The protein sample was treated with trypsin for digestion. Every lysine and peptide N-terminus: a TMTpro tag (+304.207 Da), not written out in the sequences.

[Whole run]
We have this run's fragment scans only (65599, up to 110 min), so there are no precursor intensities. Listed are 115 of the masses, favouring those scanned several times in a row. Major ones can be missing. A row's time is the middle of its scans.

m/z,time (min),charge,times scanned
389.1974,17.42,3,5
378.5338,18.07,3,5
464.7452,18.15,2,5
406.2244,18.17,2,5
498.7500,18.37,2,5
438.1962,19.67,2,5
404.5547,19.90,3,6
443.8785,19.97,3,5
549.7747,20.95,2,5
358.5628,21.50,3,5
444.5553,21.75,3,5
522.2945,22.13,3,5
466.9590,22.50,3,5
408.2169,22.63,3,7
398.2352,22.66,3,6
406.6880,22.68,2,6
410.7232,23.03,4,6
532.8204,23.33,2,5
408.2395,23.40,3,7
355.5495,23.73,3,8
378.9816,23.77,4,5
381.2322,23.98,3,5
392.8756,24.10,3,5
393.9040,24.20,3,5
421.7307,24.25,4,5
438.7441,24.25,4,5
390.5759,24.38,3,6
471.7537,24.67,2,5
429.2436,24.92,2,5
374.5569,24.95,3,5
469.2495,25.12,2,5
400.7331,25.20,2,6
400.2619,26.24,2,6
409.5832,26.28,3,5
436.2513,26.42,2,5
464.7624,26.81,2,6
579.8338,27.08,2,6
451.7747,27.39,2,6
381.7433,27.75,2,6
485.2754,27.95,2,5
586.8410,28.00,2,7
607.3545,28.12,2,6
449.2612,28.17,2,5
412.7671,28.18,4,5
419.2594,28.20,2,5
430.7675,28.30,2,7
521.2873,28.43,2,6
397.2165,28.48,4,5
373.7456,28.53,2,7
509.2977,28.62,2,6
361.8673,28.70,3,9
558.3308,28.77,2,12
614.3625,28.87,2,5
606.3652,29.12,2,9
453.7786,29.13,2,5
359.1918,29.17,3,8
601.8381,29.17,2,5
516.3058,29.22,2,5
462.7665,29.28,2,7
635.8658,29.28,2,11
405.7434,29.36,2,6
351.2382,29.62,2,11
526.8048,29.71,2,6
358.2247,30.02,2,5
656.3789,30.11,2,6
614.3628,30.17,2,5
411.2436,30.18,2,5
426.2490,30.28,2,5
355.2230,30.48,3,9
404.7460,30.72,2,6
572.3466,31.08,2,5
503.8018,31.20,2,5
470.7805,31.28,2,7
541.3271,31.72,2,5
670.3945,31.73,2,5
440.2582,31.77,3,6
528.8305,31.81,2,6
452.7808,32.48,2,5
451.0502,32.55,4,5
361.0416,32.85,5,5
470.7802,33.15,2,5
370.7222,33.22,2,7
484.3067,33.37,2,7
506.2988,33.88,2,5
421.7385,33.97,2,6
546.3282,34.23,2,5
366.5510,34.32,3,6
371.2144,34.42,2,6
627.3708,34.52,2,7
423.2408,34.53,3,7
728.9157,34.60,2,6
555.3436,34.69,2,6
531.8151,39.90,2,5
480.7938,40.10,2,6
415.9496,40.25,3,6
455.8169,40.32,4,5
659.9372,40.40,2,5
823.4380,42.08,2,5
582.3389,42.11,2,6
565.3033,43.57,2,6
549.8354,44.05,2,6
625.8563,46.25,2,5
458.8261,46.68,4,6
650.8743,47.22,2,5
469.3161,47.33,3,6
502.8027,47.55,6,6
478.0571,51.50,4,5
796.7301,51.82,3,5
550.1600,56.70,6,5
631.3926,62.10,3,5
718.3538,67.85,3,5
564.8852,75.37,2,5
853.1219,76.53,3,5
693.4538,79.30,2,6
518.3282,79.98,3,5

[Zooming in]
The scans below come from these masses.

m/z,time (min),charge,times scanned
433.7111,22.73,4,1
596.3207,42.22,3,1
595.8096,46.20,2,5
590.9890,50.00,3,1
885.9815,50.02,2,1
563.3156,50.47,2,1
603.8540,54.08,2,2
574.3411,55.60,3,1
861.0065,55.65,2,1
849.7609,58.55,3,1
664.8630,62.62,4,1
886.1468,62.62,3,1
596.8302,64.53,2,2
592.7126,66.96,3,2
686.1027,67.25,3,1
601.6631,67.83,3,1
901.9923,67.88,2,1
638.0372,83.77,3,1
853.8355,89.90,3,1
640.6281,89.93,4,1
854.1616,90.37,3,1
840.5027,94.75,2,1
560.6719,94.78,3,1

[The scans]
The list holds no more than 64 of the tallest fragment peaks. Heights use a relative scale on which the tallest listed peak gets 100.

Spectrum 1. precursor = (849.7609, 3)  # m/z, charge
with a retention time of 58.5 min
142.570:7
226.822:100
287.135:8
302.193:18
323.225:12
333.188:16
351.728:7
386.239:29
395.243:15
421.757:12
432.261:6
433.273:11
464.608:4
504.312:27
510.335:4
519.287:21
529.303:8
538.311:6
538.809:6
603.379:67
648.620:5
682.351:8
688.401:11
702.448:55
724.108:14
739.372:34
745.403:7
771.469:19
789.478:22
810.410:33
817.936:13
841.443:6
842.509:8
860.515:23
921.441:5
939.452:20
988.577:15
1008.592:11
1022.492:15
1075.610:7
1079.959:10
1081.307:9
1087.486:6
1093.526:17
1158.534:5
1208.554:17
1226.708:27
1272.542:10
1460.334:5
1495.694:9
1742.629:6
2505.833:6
Hits:
  QAVVSAQSSLDAM(+15.99)EAGYSVGTR - 99%
Interpreted peaks: 333.188 y3; 432.261 y4; 519.287 y5; 682.351 y6; 739.372 y7; 810.410 y8; 939.452 y9; 1272.542 y12; 1022.492 y20++; 433.273 b1; 504.312 b2; 603.379 b3; 702.448 b4; 789.478 b5; 860.515 b6; 988.577 b7; 1075.610 b8; 921.441 y9-H2O; 1093.526 y11-CH4SO; 1208.554 y12-CH4SO; 1495.694 y15-CH4SO; 771.469 b5-H2O; 842.509 b6-H2O; 287.135 internal SAQ

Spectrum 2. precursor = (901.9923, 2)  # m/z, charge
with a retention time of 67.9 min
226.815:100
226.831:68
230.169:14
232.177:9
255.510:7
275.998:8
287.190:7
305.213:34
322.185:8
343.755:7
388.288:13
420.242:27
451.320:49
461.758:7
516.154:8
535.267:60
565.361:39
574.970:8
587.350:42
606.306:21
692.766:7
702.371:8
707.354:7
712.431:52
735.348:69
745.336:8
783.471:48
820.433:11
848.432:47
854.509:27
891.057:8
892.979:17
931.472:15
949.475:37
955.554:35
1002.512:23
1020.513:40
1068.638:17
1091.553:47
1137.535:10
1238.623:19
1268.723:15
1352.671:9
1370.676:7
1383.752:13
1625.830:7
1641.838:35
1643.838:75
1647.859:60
Hits:
  DDAELTAAFNK - 99%
Interpreted peaks: 451.320 y1; 565.361 y2; 712.431 y3; 783.471 y4; 854.509 y5; 955.554 y6; 1068.638 y7; 1268.723 y9; 1383.752 y10; 420.242 b1; 535.267 b2; 606.306 b3; 735.348 b4; 848.432 b5; 949.475 b6; 1020.513 b7; 1091.553 b8; 1238.623 b9; 1352.671 b10; 931.472 b6-H2O; 1002.512 b7-H2O; 707.354 a4; 820.433 a5; 892.979 precursor-H2O++; 305.213 cleaved tag

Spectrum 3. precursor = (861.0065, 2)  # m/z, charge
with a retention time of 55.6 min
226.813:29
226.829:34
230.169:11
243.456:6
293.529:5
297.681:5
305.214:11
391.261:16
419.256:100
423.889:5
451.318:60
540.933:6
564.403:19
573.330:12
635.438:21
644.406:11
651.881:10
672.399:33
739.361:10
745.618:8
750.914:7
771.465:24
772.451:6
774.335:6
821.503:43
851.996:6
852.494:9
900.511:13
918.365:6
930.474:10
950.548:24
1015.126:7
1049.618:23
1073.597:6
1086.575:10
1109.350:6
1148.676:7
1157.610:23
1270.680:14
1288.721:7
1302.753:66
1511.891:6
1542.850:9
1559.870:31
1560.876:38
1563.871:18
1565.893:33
Hits:
  NPGVVEGEAIK - 99%
Interpreted peaks: 451.318 y1; 564.403 y2; 635.438 y3; 821.503 y5; 950.548 y6; 1049.618 y7; 1148.676 y8; 1302.753 y10; 651.881 y10++; 419.256 b1; 573.330 b3; 672.399 b4; 771.465 b5; 900.511 b6; 1086.575 b8; 1157.610 b9; 1270.680 b10; 391.261 a1; 644.406 a4; 851.996 precursor-H2O++; 852.494 precursor-NH3++; 305.214 cleaved tag

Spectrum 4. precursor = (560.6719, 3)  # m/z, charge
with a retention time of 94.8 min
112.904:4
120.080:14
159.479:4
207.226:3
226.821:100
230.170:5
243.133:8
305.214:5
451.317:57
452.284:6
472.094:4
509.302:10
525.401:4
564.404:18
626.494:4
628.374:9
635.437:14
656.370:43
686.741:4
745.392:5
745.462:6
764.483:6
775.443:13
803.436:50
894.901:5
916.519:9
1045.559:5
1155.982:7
Hits:
  FGFFLEALK - 99%
Interpreted peaks: 451.317 y1; 564.404 y2; 635.437 y3; 764.483 y4; 452.284 b1; 509.302 b2; 656.370 b3; 803.436 b4; 916.519 b5; 1045.559 b6; 628.374 a3; 775.443 a4; 243.133 internal LE; 120.080 Imm-F; 305.214 cleaved tag

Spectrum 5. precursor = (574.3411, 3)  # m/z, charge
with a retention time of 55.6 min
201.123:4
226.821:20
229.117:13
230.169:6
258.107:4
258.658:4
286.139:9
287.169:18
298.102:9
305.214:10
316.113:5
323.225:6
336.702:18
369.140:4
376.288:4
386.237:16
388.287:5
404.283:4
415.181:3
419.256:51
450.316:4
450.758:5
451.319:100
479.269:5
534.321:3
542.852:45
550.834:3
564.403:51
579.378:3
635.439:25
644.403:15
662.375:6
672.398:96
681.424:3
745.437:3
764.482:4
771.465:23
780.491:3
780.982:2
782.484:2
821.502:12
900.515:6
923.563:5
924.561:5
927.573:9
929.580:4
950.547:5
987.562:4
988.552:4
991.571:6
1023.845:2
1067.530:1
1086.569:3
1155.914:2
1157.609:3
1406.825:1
Same neutral mass as scan 3, at another charge and at about the same time. Shared peaks include that scan's b6, b8, b9, y1, y2, y3, y5 and y6.
Hits:
  NPGVVEGEAIK - 99%
Interpreted peaks: 451.319 y1; 564.403 y2; 635.439 y3; 764.482 y4; 821.502 y5; 950.547 y6; 419.256 b1; 672.398 b4; 771.465 b5; 900.515 b6; 1086.569 b8; 1157.609 b9; 644.403 a4; 201.123 internal VE-CO; 229.117 internal VE; 258.107 internal GEA; 286.139 internal VEG; 298.102 internal EGE-H2O; 316.113 internal EGE; 415.181 internal VEGE; 305.214 cleaved tag

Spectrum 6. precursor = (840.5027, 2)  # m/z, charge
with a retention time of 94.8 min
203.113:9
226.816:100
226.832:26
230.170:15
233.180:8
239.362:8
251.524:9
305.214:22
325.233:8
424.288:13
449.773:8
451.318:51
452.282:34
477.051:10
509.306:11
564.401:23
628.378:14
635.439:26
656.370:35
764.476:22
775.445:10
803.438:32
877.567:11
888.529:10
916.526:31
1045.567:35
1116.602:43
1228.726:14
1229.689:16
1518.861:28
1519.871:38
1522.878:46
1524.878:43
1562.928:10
The same neutral mass as scan 4, in a different charge state and at about the same time. Shared peaks include scan 4's b3, b4, b5, b6, y1, y2, y3 and y4.
Hits:
  FGFFLEALK - 99%
Interpreted peaks: 451.318 y1; 564.401 y2; 635.439 y3; 764.476 y4; 877.567 y5; 1228.726 y8; 452.282 b1; 509.306 b2; 656.370 b3; 803.438 b4; 916.526 b5; 1045.567 b6; 1116.602 b7; 1229.689 b8; 424.288 a1; 628.378 a3; 775.445 a4; 888.529 a5; 305.214 cleaved tag

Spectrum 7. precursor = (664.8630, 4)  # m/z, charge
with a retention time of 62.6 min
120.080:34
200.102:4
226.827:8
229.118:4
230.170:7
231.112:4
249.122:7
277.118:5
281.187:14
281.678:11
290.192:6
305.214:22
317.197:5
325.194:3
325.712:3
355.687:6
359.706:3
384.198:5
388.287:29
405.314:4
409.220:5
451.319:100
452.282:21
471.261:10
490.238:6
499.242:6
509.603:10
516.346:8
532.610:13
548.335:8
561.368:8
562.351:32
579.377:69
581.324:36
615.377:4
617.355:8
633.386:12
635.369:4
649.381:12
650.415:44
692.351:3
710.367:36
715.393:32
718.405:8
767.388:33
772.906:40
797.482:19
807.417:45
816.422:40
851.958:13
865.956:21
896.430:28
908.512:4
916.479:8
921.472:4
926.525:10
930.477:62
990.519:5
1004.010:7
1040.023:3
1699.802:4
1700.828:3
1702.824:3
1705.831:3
Hits:
  FEEGETKDSVEFAQK - 99%
Interpreted peaks: 451.319 y1; 579.377 y2; 290.192 y2++; 650.415 y3; 325.712 y3++; 797.482 y4; 926.525 y5; 452.282 b1; 581.324 b2; 710.367 b3; 767.388 b4; 896.430 b5; 715.393 b7++; 772.906 b8++; 816.422 b9++; 865.956 b10++; 930.477 b11++; 1004.010 b12++; 561.368 y2-H2O; 562.351 y2-NH3; 281.678 y2-NH3++; 633.386 y3-NH3; 317.197 y3-NH3++; 908.512 y5-H2O; 692.351 b3-H2O; 807.417 b9-H2O++; 921.472 b11-H2O++; 200.102 internal AQ; 229.118 internal VE; 249.122 internal EF-CO; 277.118 internal EF; 548.335 internal KD; 617.355 internal KDS-H2O; 635.369 internal KDS; 649.381 internal TKD; 120.080 Imm-F; 305.214 cleaved tag

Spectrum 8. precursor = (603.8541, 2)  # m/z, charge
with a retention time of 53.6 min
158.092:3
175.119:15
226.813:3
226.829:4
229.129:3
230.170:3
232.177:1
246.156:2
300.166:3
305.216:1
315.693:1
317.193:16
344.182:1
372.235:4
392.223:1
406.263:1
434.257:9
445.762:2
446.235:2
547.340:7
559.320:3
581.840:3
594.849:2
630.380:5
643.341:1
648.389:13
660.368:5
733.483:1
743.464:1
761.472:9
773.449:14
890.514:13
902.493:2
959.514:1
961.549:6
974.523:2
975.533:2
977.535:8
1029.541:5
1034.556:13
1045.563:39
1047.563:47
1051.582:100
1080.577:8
Hits:
  EITLEAAR - 99%
Interpreted peaks: 175.119 y1; 246.156 y2; 317.193 y3; 446.235 y4; 559.320 y5; 660.368 y6; 773.449 y7; 434.257 b1; 547.340 b2; 648.389 b3; 761.472 b4; 890.514 b5; 961.549 b6; 158.092 y1-NH3; 229.129 y2-NH3; 300.166 y3-NH3; 643.341 y6-NH3; 630.380 b3-H2O; 743.464 b4-H2O; 406.263 a1; 594.849 precursor-H2O++; 344.182 internal TLE; 305.216 cleaved tag

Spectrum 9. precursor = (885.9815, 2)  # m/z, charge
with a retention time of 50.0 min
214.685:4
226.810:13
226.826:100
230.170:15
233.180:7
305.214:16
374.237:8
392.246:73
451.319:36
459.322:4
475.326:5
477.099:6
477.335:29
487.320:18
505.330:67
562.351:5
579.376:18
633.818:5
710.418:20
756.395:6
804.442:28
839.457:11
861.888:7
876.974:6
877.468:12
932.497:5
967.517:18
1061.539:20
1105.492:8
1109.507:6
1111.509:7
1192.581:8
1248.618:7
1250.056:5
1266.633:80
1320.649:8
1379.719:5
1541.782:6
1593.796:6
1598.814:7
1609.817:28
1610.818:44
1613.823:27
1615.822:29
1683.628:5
Hits:
  SIPSDQEMQK - 99%
Interpreted peaks: 451.319 y1; 579.376 y2; 710.418 y3; 839.457 y4; 967.517 y5; 1266.633 y8; 633.818 y8++; 1379.719 y9; 392.246 b1; 505.330 b2; 804.442 b5; 932.497 b6; 1061.539 b7; 1192.581 b8; 1320.649 b9; 562.351 y2-NH3; 1248.618 y8-H2O; 487.320 b2-H2O; 477.335 a2; 876.974 precursor-H2O++; 877.468 precursor-NH3++; 305.214 cleaved tag

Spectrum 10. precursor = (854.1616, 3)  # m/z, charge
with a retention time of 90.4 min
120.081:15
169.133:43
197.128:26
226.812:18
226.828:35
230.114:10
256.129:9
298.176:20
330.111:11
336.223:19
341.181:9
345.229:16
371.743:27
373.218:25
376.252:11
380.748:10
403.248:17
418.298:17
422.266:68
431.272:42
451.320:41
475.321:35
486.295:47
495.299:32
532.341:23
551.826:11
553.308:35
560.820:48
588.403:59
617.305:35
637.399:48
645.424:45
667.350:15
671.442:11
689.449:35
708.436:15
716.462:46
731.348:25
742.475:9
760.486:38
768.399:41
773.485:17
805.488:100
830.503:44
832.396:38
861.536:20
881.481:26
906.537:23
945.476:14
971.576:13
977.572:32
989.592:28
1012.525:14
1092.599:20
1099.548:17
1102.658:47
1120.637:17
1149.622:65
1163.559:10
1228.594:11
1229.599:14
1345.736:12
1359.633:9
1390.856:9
Hits:
  NLLAGGFN(+0.98)GPVLPVTPAWK - 98%
Interpreted peaks: 451.320 y1; 637.399 y2; 708.436 y3; 805.488 y4; 403.248 y4++; 906.537 y5; 1102.658 y7; 532.341 b2; 645.424 b3; 716.462 b4; 773.485 b5; 830.503 b6; 977.572 b7; 1092.599 b8; 1149.622 b9; 1345.736 b11; 298.176 internal PVT; 120.081 Imm-F

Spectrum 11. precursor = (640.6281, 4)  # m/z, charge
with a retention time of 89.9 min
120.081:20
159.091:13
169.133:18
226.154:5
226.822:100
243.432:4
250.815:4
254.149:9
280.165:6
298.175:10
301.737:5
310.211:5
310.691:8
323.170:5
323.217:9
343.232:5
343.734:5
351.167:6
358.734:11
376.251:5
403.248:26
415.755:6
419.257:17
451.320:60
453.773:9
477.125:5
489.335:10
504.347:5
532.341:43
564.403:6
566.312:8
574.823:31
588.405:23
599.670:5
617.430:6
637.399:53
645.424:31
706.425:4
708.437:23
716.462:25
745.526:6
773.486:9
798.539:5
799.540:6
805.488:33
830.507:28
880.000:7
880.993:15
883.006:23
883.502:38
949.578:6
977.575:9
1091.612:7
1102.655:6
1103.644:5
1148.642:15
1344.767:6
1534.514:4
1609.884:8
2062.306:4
Against scan 10, the neutral mass is about 0.98 Da lighter. The peaks in common include scan 10's b6, b7, y1, y2, y3, y4, y4++ and y7. Moved by the same mass: that scan's b8 to 1091.612, b9 to 1148.642, b11 to 1344.767.
Hits:
  NLLAGGFNGPVLPVTPAWK - 99%
Interpreted peaks: 451.320 y1; 637.399 y2; 708.437 y3; 805.488 y4; 403.248 y4++; 453.773 y5++; 1102.655 y7; 419.257 b1; 532.341 b2; 645.424 b3; 716.462 b4; 773.486 b5; 830.507 b6; 977.575 b7; 1091.612 b8; 1148.642 b9; 1344.767 b11; 310.691 y2-NH3++; 504.347 a2; 617.430 a3; 949.578 a7; 254.149 internal GPV; 280.165 internal PVT-H2O; 298.175 internal PVT; 310.211 internal PVL; 120.081 Imm-F; 159.091 Imm-W

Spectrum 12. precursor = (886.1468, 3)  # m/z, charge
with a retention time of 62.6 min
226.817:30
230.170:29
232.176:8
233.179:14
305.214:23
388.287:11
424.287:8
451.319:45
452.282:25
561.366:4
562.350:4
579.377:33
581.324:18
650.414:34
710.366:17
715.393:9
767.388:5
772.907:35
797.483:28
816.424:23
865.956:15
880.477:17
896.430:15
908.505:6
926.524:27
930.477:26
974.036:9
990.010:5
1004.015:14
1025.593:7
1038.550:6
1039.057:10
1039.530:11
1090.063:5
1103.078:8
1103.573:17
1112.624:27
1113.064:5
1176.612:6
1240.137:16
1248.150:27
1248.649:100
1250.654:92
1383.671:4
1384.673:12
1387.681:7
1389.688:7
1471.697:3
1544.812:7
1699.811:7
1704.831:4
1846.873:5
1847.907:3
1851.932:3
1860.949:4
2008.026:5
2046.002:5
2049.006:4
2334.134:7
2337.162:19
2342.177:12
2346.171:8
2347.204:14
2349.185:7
Same neutral mass as scan 7, at another charge and at about the same time. The peaks in common include scan 7's b10++, b11++, b12++, y1, y2, y3, y4 and y5.
Hits:
  FEEGETKDSVEFAQK - 99%
Interpreted peaks: 451.319 y1; 579.377 y2; 650.414 y3; 797.483 y4; 926.524 y5; 1025.593 y6; 1112.624 y7; 974.036 y12++; 1038.550 y13++; 1103.078 y14++; 452.282 b1; 581.324 b2; 710.366 b3; 767.388 b4; 896.430 b5; 715.393 b7++; 1544.812 b8; 772.907 b8++; 816.424 b9++; 865.956 b10++; 930.477 b11++; 1004.015 b12++; 1039.530 b13++; 561.366 y2-H2O; 562.350 y2-NH3; 424.287 a1; 880.477 precursor-NH3+++; 305.214 cleaved tag; 1039.057 y13++ M+1; 1103.573 y14++ M+1

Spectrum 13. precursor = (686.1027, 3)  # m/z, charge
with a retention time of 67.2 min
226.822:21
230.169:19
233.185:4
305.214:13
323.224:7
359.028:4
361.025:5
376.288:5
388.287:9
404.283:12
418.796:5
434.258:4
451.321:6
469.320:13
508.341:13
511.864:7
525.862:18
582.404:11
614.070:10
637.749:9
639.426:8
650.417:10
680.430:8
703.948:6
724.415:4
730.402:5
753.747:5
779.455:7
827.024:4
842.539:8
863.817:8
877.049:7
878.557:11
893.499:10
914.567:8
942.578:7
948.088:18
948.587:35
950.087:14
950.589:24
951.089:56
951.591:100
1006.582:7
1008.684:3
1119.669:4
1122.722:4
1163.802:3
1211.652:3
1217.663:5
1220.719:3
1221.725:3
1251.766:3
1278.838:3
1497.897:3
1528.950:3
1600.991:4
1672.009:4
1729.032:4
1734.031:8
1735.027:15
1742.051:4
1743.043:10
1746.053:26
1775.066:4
Hits:
  VKTLLNEKAGA - 99%
Interpreted peaks: 650.417 y4; 779.455 y5; 893.499 y6; 1006.582 y7; 1119.669 y8; 1220.719 y9; 404.283 b1; 418.796 b2++; 469.320 b3++; 525.862 b4++; 1163.802 b5; 582.404 b5++; 639.426 b6++; 703.948 b7++; 376.288 a1; 680.430 precursor-NH3+++; 305.214 cleaved tag; 1221.725 y9 M+1

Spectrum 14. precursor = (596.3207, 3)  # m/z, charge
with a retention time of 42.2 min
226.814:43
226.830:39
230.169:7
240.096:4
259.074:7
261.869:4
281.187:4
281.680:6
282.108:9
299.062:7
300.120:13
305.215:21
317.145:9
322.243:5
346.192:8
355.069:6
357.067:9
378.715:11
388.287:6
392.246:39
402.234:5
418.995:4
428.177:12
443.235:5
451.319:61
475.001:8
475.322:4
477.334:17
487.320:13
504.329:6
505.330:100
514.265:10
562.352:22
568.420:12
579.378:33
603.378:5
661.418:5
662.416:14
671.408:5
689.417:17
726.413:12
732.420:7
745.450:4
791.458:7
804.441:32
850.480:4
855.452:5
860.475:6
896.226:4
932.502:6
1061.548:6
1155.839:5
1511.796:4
Against scan 9, this peptide measures about 15.99 Da heavier. Shared peaks include scan 9's b1, b2, b5, b6, b7, y1 and y2. Moved by the same mass: scan 9's y3 to 726.413, y4 to 855.452.
Hits:
  SIPSDQEM(+15.99)QK - 99%
Interpreted peaks: 451.319 y1; 579.378 y2; 726.413 y3; 855.452 y4; 392.246 b1; 505.330 b2; 689.417 b4; 804.441 b5; 932.502 b6; 1061.548 b7; 562.352 y2-NH3; 281.680 y2-NH3++; 662.416 y3-CH4SO; 791.458 y4-CH4SO; 487.320 b2-H2O; 671.408 b4-H2O; 477.334 a2; 661.418 a4; 282.108 internal PSD-H2O; 300.120 internal PSD; 428.177 internal PSDQ; 305.215 cleaved tag

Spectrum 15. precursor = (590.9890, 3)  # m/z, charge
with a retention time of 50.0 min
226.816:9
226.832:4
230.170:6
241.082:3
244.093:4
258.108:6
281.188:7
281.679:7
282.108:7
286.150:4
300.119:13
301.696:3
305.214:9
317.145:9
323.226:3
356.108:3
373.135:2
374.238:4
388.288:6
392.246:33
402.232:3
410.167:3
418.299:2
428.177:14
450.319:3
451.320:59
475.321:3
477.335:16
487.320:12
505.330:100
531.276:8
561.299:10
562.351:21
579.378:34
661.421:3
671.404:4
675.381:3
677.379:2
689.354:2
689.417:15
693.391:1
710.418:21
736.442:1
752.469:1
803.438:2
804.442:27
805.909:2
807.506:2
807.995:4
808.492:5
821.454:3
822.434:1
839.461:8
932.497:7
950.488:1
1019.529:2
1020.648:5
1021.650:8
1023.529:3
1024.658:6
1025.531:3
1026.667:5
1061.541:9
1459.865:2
Same neutral mass as scan 9, at another charge and at about the same time. Shared peaks include scan 9's b2, b5, b6, b7, y1, y2, y3 and y4.
Hits:
  SIPSDQEMQK - 99%
Interpreted peaks: 451.320 y1; 579.378 y2; 710.418 y3; 839.461 y4; 392.246 b1; 505.330 b2; 689.417 b4; 804.442 b5; 932.497 b6; 1061.541 b7; 562.351 y2-NH3; 281.679 y2-NH3++; 693.391 y3-NH3; 821.454 y4-H2O; 822.434 y4-NH3; 950.488 y5-NH3; 487.320 b2-H2O; 671.404 b4-H2O; 477.335 a2; 661.421 a4; 244.093 internal DQ; 258.108 internal QE; 282.108 internal PSD-H2O; 300.119 internal PSD; 373.135 internal DQE; 428.177 internal PSDQ; 305.214 cleaved tag

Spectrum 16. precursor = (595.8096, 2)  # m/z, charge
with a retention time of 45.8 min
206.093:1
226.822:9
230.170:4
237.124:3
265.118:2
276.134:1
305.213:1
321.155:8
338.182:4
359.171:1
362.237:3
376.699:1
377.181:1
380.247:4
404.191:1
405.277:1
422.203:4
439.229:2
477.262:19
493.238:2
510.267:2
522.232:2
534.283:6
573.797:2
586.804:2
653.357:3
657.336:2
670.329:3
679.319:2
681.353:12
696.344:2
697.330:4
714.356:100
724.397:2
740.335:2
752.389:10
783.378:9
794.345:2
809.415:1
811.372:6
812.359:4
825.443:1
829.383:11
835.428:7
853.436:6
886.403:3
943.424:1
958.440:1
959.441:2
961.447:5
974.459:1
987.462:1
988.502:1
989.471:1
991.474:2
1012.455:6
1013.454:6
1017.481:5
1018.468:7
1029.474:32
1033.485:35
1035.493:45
Hits: unassigned

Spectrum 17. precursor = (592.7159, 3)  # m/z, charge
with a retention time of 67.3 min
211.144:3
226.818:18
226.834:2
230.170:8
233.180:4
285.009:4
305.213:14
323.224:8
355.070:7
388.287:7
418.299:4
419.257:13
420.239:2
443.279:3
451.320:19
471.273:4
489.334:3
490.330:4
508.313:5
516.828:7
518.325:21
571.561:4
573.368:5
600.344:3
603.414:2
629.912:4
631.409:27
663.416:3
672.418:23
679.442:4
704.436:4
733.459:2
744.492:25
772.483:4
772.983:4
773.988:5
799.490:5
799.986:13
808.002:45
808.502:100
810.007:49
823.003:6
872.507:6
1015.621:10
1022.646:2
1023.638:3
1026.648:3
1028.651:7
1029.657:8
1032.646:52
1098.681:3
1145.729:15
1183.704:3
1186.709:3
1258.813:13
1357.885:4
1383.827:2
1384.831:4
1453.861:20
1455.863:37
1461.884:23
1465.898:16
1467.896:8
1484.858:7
Hits:
  NVLLPLTNRK - 99%
Interpreted peaks: 451.320 y1; 1032.646 y6; 516.828 y6++; 1145.729 y7; 573.368 y7++; 1258.813 y8; 629.912 y8++; 1357.885 y9; 679.442 y9++; 419.257 b1; 518.325 b2; 631.409 b3; 744.492 b4; 663.416 b9++; 704.436 y3-NH3; 1015.621 y6-NH3; 508.313 y6-NH3++; 490.330 a2; 603.414 a3; 305.213 cleaved tag

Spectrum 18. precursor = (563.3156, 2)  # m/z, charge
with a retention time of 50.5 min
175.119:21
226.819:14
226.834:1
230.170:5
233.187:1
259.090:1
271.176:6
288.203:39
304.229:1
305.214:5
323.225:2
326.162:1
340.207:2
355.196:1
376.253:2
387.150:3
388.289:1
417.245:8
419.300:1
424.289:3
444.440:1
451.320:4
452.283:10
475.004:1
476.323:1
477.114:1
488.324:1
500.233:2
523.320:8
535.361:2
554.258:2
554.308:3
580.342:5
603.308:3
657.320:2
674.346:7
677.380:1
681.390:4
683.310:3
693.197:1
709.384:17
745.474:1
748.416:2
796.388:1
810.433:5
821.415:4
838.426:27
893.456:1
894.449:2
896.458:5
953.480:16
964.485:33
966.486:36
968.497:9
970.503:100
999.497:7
Hits:
  FAGEEIR - 90%
Interpreted peaks: 175.119 y1; 288.203 y2; 417.245 y3; 603.308 y5; 674.346 y6; 452.283 b1; 523.320 b2; 580.342 b3; 709.384 b4; 838.426 b5; 271.176 y2-NH3; 657.320 y6-NH3; 424.289 a1; 681.390 a4; 810.433 a5; 554.308 precursor-H2O++; 387.150 internal AGEE; 305.214 cleaved tag

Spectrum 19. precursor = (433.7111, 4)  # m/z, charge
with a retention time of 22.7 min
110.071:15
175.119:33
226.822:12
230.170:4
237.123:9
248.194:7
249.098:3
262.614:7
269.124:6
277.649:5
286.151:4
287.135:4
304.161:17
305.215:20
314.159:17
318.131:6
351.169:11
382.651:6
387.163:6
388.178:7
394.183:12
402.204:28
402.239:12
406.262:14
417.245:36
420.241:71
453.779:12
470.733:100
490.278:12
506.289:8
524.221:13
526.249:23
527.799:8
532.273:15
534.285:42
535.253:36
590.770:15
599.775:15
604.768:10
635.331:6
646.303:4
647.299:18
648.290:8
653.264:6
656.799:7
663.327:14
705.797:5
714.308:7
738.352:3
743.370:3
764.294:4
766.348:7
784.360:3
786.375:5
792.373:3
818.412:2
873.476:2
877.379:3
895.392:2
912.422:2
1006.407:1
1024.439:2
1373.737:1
Hits:
  DNEEHRDDIER - 99%
Interpreted peaks: 175.119 y1; 304.161 y2; 417.245 y3; 532.273 y4; 647.299 y5; 402.204 y6++; 470.733 y7++; 314.159 y7+++; 535.253 y8++; 599.775 y9++; 656.799 y10++; 420.241 b1; 534.285 b2; 663.327 b3; 792.373 b4; 286.151 y2-H2O; 287.135 y2-NH3; 786.375 y6-NH3; 526.249 y8-H2O++; 590.770 y9-H2O++; 648.290 y10-NH3++; 646.303 b3-NH3; 506.289 a2; 635.331 a3; 387.163 internal RDD; 524.221 internal HRDD; 110.071 Imm-H; 305.215 cleaved tag

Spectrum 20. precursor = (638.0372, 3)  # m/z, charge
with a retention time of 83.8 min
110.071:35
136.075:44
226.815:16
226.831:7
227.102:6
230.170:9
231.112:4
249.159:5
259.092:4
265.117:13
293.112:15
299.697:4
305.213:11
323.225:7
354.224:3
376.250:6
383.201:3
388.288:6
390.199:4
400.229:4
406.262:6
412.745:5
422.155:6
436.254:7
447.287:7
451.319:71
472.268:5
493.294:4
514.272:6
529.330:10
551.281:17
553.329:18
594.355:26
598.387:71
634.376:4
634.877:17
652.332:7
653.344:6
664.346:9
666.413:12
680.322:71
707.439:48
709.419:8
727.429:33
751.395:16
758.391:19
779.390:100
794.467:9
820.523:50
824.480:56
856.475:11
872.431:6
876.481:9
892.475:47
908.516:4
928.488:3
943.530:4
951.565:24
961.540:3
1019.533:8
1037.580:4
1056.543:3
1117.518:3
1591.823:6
Hits:
  AAFLLMHPEFK - 99%
Interpreted peaks: 451.319 y1; 598.387 y2; 299.697 y2++; 727.429 y3; 824.480 y4; 412.745 y4++; 961.540 y5; 376.250 b1; 447.287 b2; 594.355 b3; 707.439 b4; 820.523 b5; 951.565 b6; 709.419 y3-H2O; 943.530 y5-H2O; 472.268 y5-H2O++; 227.102 internal PE; 110.071 Imm-H; 305.213 cleaved tag

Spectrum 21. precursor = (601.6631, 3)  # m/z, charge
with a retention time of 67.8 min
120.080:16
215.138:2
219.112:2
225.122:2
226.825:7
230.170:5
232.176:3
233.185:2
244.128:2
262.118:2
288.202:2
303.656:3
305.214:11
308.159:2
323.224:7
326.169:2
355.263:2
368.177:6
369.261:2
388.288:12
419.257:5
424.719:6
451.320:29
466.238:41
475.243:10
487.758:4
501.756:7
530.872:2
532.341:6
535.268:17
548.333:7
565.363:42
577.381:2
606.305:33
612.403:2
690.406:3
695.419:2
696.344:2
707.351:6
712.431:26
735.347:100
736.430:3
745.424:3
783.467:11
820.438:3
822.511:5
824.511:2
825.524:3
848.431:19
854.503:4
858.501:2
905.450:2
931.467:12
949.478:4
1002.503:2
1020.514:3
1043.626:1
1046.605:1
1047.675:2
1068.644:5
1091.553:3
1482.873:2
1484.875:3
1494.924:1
The same neutral mass as scan 2, in a different charge state and at about the same time. The peaks in common include scan 2's b7, b8, y1, y2, y3, y4, y5 and y7.
Hits:
  DDAELTAAFNK - 99%
Interpreted peaks: 451.320 y1; 565.363 y2; 712.431 y3; 783.467 y4; 854.503 y5; 1068.644 y7; 535.268 b2; 606.305 b3; 735.347 b4; 848.431 b5; 949.478 b6; 1020.514 b7; 1091.553 b8; 548.333 y2-NH3; 931.467 b6-H2O; 1002.503 b7-H2O; 707.351 a4; 820.438 a5; 215.138 internal LT; 219.112 internal AF; 244.128 internal TAA; 262.118 internal FN; 120.080 Imm-F; 305.214 cleaved tag

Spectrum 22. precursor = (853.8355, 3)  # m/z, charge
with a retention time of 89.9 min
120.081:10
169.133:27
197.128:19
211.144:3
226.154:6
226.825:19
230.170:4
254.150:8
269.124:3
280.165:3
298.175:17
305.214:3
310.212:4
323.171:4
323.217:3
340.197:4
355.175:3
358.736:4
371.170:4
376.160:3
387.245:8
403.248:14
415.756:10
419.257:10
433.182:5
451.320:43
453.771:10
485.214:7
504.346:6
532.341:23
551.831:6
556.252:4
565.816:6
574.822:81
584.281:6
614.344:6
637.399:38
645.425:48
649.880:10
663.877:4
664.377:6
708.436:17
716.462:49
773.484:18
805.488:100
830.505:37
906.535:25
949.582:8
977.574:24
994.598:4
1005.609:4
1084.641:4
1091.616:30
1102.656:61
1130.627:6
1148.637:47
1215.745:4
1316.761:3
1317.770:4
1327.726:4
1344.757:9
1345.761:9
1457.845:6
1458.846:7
Same neutral mass as scan 11, at another charge and at about the same time. Recurring here: that scan's b11, y1, y2, y3, y4, y4++, y5++ and y7.
Hits:
  NLLAGGFNGPVLPVTPAWK - 99%
Interpreted peaks: 451.320 y1; 637.399 y2; 708.436 y3; 805.488 y4; 403.248 y4++; 906.535 y5; 453.771 y5++; 1005.609 y6; 1102.656 y7; 551.831 y7++; 1215.745 y8; 419.257 b1; 532.341 b2; 645.425 b3; 716.462 b4; 773.484 b5; 830.505 b6; 977.574 b7; 1091.616 b8; 1148.637 b9; 1344.757 b11; 1457.845 b12; 1084.641 y7-H2O; 1130.627 b9-H2O; 1327.726 b11-NH3; 504.346 a2; 949.582 a7; 1316.761 a11; 169.133 internal PV-CO; 197.128 internal PV; 211.144 internal LP; 254.150 internal GPV; 269.124 internal NGP; 280.165 internal PVT-H2O; 298.175 internal PVT; 310.212 internal PVL; 355.175 internal PAW; 376.160 internal GGFN; 120.081 Imm-F; 305.214 cleaved tag; 1317.770 a11 M+1; 1345.761 b11 M+1; 1458.846 b12 M+1

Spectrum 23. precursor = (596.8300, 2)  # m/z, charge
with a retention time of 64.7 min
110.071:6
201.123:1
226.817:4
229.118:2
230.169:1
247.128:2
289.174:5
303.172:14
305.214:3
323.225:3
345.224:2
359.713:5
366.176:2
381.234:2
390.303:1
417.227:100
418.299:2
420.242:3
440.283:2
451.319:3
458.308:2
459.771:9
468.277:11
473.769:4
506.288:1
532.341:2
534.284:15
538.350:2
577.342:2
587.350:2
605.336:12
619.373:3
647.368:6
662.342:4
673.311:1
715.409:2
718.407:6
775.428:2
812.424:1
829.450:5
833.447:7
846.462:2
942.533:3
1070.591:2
Hits:
  YHLDIVE - 90%
Interpreted peaks: 247.128 y2; 468.277 b1; 605.336 b2; 833.447 b4; 417.227 b4++; 473.769 b5++; 229.118 y2-H2O; 440.283 a1; 577.342 a2; 366.176 internal HLD; 110.071 Imm-H; 305.214 cleaved tag

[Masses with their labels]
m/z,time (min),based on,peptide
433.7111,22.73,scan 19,DNEEHRDDIER
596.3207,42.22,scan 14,SIPSDQEM(+15.99)QK
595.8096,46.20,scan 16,unassigned
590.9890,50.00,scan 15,SIPSDQEMQK
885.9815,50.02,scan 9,SIPSDQEMQK
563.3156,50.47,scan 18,FAGEEIR
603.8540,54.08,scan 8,EITLEAAR
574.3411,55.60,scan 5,NPGVVEGEAIK
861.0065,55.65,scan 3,NPGVVEGEAIK
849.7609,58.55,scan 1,QAVVSAQSSLDAM(+15.99)EAGYSVGTR
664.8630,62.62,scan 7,FEEGETKDSVEFAQK
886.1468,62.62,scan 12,FEEGETKDSVEFAQK
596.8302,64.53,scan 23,YHLDIVE
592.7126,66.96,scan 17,NVLLPLTNRK
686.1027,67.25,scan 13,VKTLLNEKAGA
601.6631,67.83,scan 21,DDAELTAAFNK
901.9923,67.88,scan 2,DDAELTAAFNK
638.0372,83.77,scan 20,AAFLLMHPEFK
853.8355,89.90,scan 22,NLLAGGFNGPVLPVTPAWK
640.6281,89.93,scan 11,NLLAGGFNGPVLPVTPAWK
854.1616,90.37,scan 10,NLLAGGFN(+0.98)GPVLPVTPAWK
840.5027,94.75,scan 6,FGFFLEALK
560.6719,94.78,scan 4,FGFFLEALK